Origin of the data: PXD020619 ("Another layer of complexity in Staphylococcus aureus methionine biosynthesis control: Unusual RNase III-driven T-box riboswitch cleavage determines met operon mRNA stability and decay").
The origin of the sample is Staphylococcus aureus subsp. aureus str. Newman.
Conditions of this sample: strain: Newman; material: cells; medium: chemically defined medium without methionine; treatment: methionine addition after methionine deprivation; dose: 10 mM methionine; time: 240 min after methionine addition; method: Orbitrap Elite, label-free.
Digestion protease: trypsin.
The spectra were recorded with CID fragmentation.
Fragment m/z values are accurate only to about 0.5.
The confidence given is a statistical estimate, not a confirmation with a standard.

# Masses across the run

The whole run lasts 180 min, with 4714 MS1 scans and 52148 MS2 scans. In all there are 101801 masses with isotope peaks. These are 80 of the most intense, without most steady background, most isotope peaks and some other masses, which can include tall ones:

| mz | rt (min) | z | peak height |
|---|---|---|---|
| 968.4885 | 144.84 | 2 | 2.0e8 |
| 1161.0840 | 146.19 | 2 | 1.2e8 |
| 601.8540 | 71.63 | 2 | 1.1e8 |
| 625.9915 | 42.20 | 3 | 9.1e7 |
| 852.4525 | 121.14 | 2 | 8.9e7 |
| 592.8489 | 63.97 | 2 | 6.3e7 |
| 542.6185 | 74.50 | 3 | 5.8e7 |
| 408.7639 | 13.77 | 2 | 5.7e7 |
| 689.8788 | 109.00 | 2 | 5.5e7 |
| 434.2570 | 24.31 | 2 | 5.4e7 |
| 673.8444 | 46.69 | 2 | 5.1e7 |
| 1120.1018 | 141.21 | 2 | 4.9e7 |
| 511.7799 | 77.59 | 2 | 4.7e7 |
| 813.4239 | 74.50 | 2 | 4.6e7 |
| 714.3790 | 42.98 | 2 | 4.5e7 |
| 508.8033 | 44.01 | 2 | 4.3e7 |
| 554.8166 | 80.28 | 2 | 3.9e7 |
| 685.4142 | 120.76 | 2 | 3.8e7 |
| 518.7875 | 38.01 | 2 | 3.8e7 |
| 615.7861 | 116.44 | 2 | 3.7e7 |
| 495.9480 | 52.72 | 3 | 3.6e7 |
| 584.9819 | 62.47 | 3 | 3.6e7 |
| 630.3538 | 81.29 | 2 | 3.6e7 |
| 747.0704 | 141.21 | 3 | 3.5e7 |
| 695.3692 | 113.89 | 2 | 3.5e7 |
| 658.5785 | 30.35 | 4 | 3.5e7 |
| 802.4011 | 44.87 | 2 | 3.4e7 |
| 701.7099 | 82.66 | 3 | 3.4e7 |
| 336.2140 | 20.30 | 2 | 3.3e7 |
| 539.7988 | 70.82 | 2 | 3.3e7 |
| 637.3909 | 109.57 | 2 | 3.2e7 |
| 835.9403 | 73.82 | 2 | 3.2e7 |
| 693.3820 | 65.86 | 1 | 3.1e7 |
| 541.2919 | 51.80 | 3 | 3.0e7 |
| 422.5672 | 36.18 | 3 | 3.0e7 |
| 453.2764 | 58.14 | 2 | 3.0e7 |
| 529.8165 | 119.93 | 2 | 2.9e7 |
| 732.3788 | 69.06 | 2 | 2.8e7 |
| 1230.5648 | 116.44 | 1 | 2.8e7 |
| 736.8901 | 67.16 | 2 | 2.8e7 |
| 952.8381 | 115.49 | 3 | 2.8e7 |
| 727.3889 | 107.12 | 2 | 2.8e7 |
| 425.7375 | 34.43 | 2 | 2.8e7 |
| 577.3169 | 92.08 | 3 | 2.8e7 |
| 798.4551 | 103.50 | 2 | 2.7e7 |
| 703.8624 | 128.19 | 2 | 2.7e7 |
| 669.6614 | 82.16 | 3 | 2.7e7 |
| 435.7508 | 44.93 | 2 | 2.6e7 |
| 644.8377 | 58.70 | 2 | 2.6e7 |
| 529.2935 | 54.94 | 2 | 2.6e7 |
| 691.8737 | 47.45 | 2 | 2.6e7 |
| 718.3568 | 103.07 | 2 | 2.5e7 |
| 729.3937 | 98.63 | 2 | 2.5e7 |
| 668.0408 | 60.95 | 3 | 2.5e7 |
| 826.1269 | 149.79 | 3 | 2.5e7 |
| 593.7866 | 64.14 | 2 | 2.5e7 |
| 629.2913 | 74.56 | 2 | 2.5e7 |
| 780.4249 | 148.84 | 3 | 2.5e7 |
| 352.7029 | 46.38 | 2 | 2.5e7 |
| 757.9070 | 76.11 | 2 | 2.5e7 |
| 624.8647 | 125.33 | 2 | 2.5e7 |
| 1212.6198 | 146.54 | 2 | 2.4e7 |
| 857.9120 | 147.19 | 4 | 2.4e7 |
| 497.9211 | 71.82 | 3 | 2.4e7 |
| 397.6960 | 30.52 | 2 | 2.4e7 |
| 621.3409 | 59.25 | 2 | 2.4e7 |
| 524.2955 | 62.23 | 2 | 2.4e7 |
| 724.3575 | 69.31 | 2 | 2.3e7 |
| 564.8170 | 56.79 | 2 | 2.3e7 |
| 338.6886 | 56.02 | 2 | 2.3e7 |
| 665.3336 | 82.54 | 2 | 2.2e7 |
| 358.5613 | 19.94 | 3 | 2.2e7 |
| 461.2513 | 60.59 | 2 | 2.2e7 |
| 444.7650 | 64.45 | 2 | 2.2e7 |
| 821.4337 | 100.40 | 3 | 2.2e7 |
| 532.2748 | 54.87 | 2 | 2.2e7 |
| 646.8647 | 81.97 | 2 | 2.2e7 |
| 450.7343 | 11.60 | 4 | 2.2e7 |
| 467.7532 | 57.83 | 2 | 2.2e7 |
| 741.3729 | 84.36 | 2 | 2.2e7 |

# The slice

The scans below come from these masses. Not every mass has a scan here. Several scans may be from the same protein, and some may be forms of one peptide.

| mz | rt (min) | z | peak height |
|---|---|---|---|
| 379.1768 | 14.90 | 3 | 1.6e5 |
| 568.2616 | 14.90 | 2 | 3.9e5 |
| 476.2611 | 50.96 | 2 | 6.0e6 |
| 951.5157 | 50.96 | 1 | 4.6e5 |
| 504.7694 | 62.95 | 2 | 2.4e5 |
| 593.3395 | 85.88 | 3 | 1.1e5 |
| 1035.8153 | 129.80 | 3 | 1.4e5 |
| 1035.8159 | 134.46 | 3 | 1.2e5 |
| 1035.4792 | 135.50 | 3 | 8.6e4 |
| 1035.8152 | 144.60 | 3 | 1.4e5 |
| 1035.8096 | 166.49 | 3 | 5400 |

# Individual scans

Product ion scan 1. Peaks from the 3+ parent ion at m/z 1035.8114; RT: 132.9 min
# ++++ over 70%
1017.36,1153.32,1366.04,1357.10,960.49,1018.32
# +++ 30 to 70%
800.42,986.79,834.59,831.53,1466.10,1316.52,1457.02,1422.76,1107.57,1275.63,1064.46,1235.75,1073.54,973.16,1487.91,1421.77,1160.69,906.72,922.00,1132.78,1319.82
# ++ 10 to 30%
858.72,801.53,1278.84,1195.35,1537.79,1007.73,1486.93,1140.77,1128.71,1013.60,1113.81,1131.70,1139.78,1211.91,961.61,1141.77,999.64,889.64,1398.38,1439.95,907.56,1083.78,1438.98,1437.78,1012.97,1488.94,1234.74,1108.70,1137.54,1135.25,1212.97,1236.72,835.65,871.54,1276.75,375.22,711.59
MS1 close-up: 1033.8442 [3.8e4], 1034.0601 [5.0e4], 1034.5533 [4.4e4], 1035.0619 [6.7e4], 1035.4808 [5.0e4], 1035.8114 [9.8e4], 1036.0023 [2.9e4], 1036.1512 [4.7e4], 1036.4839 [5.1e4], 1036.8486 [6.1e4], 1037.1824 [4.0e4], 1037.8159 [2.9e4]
Plausible peptides:
1. RQ(+0.98)DEIGTPYC(+57.02)VTFDFDSLEDNQVTVR [tentative, 60%]
2. RQDEIGTPYC(+57.02)VTFDFDSLEDNQVTVR selected as M+1 [doubtful, 15%]
The 1 Da shift has two readings: isotope or deamidation.
Source protein: Glycine--tRNA ligase (glyQS, A6QHA8), if the peptide is right
Labelled peaks (top candidate): [(1017.36, "b17++"), (1153.32, "y19++"), (1366.04, "b23++"), (960.49, "y8"), (831.53, "y7"), (1466.10, "b25++"), (1316.52, "b22++"), (1422.76, "y12"), (1275.63, "y11"), (1073.54, "y9 or b18++"), (1421.77, "b12"), (1160.69, "y10"), (1537.79, "y13"), (961.61, "y8 M+1"), (1276.75, "y11 M+1"), (375.22, "y3"), (711.59, "b12++")]

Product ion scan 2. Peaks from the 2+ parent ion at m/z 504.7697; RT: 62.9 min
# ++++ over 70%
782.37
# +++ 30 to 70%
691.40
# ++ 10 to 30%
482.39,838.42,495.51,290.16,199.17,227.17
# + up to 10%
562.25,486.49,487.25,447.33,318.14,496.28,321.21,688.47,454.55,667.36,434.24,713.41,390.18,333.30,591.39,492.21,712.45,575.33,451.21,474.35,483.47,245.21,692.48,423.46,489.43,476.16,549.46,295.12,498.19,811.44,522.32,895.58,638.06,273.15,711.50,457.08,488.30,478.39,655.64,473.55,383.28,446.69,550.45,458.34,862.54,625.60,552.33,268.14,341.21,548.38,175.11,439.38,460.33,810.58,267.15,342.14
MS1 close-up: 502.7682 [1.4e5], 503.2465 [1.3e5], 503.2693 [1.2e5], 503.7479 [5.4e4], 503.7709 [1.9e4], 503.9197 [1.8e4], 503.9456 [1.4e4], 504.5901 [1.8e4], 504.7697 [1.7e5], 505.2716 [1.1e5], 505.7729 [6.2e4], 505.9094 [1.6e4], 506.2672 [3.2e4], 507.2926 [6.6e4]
Plausible peptides:
1. (+57.02)-IFEQLSSK [leaning, 70%]
Source protein: Glycine--tRNA ligase (glyQS, A6QHA8), if the peptide is right
Labelled peaks: [(691.40, "y6"), (838.42, "y7"), (495.51, "prec-H2O++"), (290.16, "a2"), (562.25, "y5"), (447.33, "b3"), (318.14, "b2"), (321.21, "y3"), (688.47, "b5"), (434.24, "y4"), (575.33, "b4"), (692.48, "y6 M+1"), (862.54, "b7")]

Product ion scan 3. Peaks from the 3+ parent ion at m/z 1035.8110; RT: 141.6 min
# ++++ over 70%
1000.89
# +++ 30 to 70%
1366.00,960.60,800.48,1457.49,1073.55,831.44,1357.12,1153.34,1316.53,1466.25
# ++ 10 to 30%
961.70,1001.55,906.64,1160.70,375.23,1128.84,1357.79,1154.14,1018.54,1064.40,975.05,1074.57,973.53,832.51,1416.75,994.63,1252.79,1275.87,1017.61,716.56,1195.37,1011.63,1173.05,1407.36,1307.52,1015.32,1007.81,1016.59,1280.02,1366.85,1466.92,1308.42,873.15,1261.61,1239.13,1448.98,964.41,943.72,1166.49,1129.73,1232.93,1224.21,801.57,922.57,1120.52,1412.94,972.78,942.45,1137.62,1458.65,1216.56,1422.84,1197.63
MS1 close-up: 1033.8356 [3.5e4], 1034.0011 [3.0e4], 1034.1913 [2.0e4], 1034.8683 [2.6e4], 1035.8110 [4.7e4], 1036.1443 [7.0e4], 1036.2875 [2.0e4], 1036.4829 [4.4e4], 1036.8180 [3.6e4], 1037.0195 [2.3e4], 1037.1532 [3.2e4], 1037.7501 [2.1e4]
Plausible peptides:
1. RQ(+0.98)DEIGTPYC(+57.02)VTFDFDSLEDNQVTVR [tentative, 45%]
2. RQDEIGTPYC(+57.02)VTFDFDSLEDNQVTVR selected as M+1 [doubtful, 5%]
Source protein: Glycine--tRNA ligase (glyQS, A6QHA8), if the peptide is right
Labelled peaks (top candidate): [(1366.00, "b23++"), (960.60, "y8"), (1073.55, "y9"), (831.44, "y7"), (1357.12, "b23-H2O++"), (1153.34, "y19++"), (1316.53, "b22++"), (1466.25, "b25++"), (961.70, "y8 M+1"), (1160.70, "y10"), (375.23, "y3"), (1074.57, "y9 M+1"), (973.53, "b16++"), (832.51, "y7 M+1"), (1416.75, "b24++"), (1252.79, "b21++"), (716.56, "y6"), (1307.52, "b22-H2O++"), (964.41, "b16-H2O++"), (942.45, "y8-H2O"), (1422.84, "y12")]

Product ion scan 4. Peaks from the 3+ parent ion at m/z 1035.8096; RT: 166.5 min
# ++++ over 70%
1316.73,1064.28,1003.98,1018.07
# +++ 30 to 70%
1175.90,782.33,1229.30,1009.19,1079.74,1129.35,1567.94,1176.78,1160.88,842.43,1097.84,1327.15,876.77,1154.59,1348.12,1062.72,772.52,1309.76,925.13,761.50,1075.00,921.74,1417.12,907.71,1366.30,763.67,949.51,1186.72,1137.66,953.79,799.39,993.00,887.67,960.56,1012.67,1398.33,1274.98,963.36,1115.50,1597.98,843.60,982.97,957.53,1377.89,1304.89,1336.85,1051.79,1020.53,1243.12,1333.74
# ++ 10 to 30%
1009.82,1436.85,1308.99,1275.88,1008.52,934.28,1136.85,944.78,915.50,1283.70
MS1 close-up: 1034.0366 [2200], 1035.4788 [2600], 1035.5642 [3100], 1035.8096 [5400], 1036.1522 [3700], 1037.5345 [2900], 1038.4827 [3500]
Plausible peptides: not identified

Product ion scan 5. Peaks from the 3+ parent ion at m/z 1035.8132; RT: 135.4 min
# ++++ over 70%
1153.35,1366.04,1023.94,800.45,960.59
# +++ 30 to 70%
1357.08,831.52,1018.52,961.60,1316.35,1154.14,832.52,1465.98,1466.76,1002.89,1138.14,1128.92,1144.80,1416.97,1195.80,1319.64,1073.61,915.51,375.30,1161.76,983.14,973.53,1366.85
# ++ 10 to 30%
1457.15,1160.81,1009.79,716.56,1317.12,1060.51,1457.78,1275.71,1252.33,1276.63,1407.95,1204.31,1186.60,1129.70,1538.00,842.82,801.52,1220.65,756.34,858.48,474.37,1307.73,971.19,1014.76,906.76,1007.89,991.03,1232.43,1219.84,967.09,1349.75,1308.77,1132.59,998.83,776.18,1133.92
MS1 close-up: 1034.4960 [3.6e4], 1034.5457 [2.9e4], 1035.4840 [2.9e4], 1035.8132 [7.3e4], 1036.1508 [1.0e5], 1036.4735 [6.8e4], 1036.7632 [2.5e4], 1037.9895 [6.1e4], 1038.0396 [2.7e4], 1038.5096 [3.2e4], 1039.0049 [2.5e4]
Plausible peptides:
1. RQDEIGTPYC(+57.02)VTFDFDSLEDNQVTVR selected as M+1 [tentative, 55%]
Source protein: Glycine--tRNA ligase (glyQS, A6QHA8), if the peptide is right
Labelled peaks: [(1153.35, "y19++"), (1366.04, "b23++"), (800.45, "b7"), (960.59, "y8"), (831.52, "y7"), (961.60, "y8 M+1"), (1316.35, "b22++"), (1465.98, "b25++"), (1319.64, "b11"), (1073.61, "y9"), (915.51, "b15++"), (375.30, "y3"), (716.56, "y6"), (1060.51, "b9"), (1275.71, "y11"), (1252.33, "b21++"), (1276.63, "y11 M+1"), (842.82, "y14++"), (801.52, "b7 M+1"), (1220.65, "b10"), (474.37, "y4"), (1232.43, "y21++")]

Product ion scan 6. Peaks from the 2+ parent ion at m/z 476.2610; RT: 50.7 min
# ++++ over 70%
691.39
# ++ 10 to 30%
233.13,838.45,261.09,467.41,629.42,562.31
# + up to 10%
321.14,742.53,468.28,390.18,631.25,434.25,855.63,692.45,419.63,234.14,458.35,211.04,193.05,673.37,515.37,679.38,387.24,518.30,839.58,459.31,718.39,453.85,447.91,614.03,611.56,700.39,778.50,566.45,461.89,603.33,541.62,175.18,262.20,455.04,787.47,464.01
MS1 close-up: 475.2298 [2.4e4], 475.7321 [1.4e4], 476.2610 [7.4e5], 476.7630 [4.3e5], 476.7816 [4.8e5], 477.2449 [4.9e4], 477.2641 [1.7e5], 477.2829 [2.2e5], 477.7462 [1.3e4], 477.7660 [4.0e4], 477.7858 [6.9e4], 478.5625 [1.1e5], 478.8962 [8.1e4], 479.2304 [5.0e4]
Plausible peptides:
1. IFEQLSSK [confident, 99%]
Source protein: Glycine--tRNA ligase (glyQS, A6QHA8)
Labelled peaks: [(691.39, "y6"), (233.13, "a2"), (838.45, "y7"), (261.09, "b2"), (467.41, "prec-H2O++"), (562.31, "y5"), (321.14, "y3"), (390.18, "b3"), (631.25, "b5"), (434.25, "y4"), (692.45, "y6 M+1"), (419.63, "y7++"), (234.14, "y2"), (673.37, "y6-H2O"), (518.30, "b4"), (839.58, "y7 M+1"), (718.39, "b6")]

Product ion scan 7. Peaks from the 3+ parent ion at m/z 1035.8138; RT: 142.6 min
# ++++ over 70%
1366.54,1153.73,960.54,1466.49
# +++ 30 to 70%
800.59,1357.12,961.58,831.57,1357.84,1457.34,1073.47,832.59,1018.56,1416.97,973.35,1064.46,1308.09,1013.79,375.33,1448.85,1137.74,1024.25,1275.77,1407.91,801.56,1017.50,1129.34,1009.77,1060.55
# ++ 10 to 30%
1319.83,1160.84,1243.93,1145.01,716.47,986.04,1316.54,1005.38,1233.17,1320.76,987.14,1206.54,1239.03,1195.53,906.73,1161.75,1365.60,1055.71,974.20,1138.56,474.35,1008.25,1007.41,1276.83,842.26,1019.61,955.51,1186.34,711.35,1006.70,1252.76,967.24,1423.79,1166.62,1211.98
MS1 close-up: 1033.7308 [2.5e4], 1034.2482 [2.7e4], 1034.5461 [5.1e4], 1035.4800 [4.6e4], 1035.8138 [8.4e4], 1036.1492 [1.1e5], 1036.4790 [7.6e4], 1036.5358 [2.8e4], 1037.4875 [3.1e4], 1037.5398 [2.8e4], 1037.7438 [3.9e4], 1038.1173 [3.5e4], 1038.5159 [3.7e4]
Plausible peptides:
1. RQDEIGTPYC(+57.02)VTFDFDSLEDNQVTVR selected as M+1 [tentative, 45%]
2. RQ(+0.98)DEIGTPYC(+57.02)VTFDFDSLEDNQVTVR [doubtful, 15%]
The 1 Da shift has two readings: isotope or deamidation.
Source protein: Glycine--tRNA ligase (glyQS, A6QHA8), if the peptide is right
Labelled peaks (top candidate): [(960.54, "y8"), (800.59, "b7"), (961.58, "y8 M+1"), (831.57, "y7"), (1073.47, "b18++ or y9"), (973.35, "b16++"), (375.33, "y3"), (1137.74, "b19++"), (1275.77, "y11"), (801.56, "b7 M+1"), (1060.55, "b9"), (1319.83, "b11"), (716.47, "y6"), (1316.54, "b22++"), (1320.76, "b11 M+1"), (906.73, "b15-H2O++"), (1365.60, "b23++"), (1055.71, "y9-H2O"), (474.35, "y4"), (1276.83, "y11 M+1"), (842.26, "b14++"), (1186.34, "b20-H2O++")]

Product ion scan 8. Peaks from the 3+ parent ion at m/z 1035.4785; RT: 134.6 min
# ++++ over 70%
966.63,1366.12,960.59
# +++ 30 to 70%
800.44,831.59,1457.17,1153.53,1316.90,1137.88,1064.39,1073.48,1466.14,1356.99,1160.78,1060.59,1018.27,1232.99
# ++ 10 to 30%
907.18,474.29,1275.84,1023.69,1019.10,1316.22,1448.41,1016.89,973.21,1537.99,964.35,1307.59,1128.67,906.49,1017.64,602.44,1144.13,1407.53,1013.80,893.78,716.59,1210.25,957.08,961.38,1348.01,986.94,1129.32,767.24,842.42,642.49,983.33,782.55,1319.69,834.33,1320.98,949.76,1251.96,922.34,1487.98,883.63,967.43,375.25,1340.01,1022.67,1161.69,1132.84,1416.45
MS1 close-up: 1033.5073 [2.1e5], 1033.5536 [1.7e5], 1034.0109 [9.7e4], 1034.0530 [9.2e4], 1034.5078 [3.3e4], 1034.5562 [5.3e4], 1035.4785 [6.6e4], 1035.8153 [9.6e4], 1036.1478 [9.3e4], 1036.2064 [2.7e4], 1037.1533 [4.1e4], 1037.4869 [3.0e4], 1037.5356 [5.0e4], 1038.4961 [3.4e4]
Plausible peptides:
1. RQDEIGTPYC(+57.02)VTFDFDSLEDNQVTVR [confident, 99%]
Source protein: Glycine--tRNA ligase (glyQS, A6QHA8)
Labelled peaks: [(960.59, "y8"), (800.44, "b7"), (831.59, "y7"), (1137.88, "b19++"), (1073.48, "y9 or b18++"), (1466.14, "b25++"), (1160.78, "y10"), (1060.59, "b9"), (474.29, "y4"), (1275.84, "y11"), (1316.22, "b22++"), (1016.89, "b17++"), (973.21, "b16++"), (1537.99, "y13"), (1128.67, "b19-H2O++"), (906.49, "b15-H2O++"), (602.44, "y5"), (893.78, "y15++"), (716.59, "y6"), (642.49, "b5"), (782.55, "b7-H2O"), (1319.69, "b11"), (375.25, "y3"), (1161.69, "y10 M+1"), (1416.45, "b24++")]

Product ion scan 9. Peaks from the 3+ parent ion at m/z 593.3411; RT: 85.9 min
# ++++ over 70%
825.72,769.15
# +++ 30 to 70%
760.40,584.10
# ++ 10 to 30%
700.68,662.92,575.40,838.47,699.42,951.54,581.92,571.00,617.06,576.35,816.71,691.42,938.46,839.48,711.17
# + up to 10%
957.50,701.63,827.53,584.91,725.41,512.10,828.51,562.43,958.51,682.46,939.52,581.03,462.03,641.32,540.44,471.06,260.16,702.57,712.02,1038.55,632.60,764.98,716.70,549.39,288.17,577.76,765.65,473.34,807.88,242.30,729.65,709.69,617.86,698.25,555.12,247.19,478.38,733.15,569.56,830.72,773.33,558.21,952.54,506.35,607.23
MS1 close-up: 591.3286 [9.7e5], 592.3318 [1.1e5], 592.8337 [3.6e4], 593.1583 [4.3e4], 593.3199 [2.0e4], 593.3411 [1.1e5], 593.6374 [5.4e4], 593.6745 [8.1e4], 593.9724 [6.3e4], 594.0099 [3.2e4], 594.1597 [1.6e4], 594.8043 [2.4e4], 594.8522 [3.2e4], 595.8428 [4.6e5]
Relative to scan 6, the neutral mass is about 826.49 Da heavier. Recurring here: scan 6's y5, y6 and y7.
Plausible peptides:
1. KLSGEAIKIFEQLSSK [confident, 99%]
Source protein: Glycine--tRNA ligase (glyQS, A6QHA8)
Labelled peaks: [(825.72, "y15++"), (769.15, "y14++"), (760.40, "y14-H2O++ or y14-NH3++"), (838.47, "y7"), (699.42, "b7"), (951.54, "y8"), (816.71, "b15++ or y15-H2O++"), (691.42, "y6"), (839.48, "y7 M+1"), (827.53, "b8"), (725.41, "y13++"), (562.43, "y5"), (682.46, "b7-NH3"), (540.44, "y9++"), (471.06, "b9++"), (632.60, "y11++"), (242.30, "b2"), (729.65, "b13++"), (952.54, "y8 M+1")]

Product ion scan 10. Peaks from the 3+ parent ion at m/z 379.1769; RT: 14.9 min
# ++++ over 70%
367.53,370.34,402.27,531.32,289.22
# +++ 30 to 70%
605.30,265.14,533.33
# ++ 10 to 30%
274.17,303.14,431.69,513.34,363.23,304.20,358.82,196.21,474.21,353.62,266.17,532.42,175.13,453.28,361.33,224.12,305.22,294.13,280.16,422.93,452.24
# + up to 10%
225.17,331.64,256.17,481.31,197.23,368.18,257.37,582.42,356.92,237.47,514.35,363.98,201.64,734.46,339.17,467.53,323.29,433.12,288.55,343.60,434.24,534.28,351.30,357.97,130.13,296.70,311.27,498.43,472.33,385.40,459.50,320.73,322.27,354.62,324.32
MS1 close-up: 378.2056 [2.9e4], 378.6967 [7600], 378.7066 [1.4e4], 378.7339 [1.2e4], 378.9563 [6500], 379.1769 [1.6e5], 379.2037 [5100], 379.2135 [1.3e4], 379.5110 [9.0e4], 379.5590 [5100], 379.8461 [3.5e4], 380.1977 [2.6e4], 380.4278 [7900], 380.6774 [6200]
Plausible peptides:
1. DRDSMEQVR [confident, 99%]
Source protein: Glycine--tRNA ligase (glyQS, A6QHA8)
Labelled peaks: [(367.53, "b6++"), (402.27, "y3"), (531.32, "y4"), (605.30, "b5"), (274.17, "y2"), (303.14, "b5++"), (431.69, "b7++"), (513.34, "y4-H2O"), (358.82, "b6-H2O++"), (474.21, "b4"), (532.42, "y4 M+1"), (175.13, "y1"), (294.13, "b5-H2O++"), (331.64, "y5++"), (256.17, "y2-H2O"), (481.31, "b8++"), (514.35, "y4-H2O M+1"), (201.64, "y3++")]

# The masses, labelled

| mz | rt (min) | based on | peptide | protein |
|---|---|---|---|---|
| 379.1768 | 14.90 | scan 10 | DRDSMEQVR | glyQS |
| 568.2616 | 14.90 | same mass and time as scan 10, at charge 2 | DRDSMEQVR | glyQS |
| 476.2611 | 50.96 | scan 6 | IFEQLSSK | glyQS |
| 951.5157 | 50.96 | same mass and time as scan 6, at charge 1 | IFEQLSSK | glyQS |
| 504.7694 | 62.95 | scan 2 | (+57.02)-IFEQLSSK (uncertain) | glyQS, if the peptide is right |
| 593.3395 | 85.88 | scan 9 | KLSGEAIKIFEQLSSK | glyQS |
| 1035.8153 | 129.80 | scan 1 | RQ(+0.98)DEIGTPYC(+57.02)VTFDFDSLEDNQVTVR (uncertain) | glyQS, if the peptide is right |
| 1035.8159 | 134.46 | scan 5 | RQDEIGTPYC(+57.02)VTFDFDSLEDNQVTVR selected as M+1 (uncertain) | glyQS, if the peptide is right |
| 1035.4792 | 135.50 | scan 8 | RQDEIGTPYC(+57.02)VTFDFDSLEDNQVTVR | glyQS |
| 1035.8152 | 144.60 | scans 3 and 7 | RQDEIGTPYC(+57.02)VTFDFDSLEDNQVTVR selected as M+1 (only a guess) | glyQS, if the peptide is right |
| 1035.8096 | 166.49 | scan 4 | unassigned | - |

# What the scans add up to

- Scans 6, 8, 9 and 10: 4 peptides of Glycine--tRNA ligase (glyQS, A6QHA8). These scans cover residues 381-396 and 413-447 of its 463 residues. Scans 1, 2, 3, 5 and 7 may belong here too.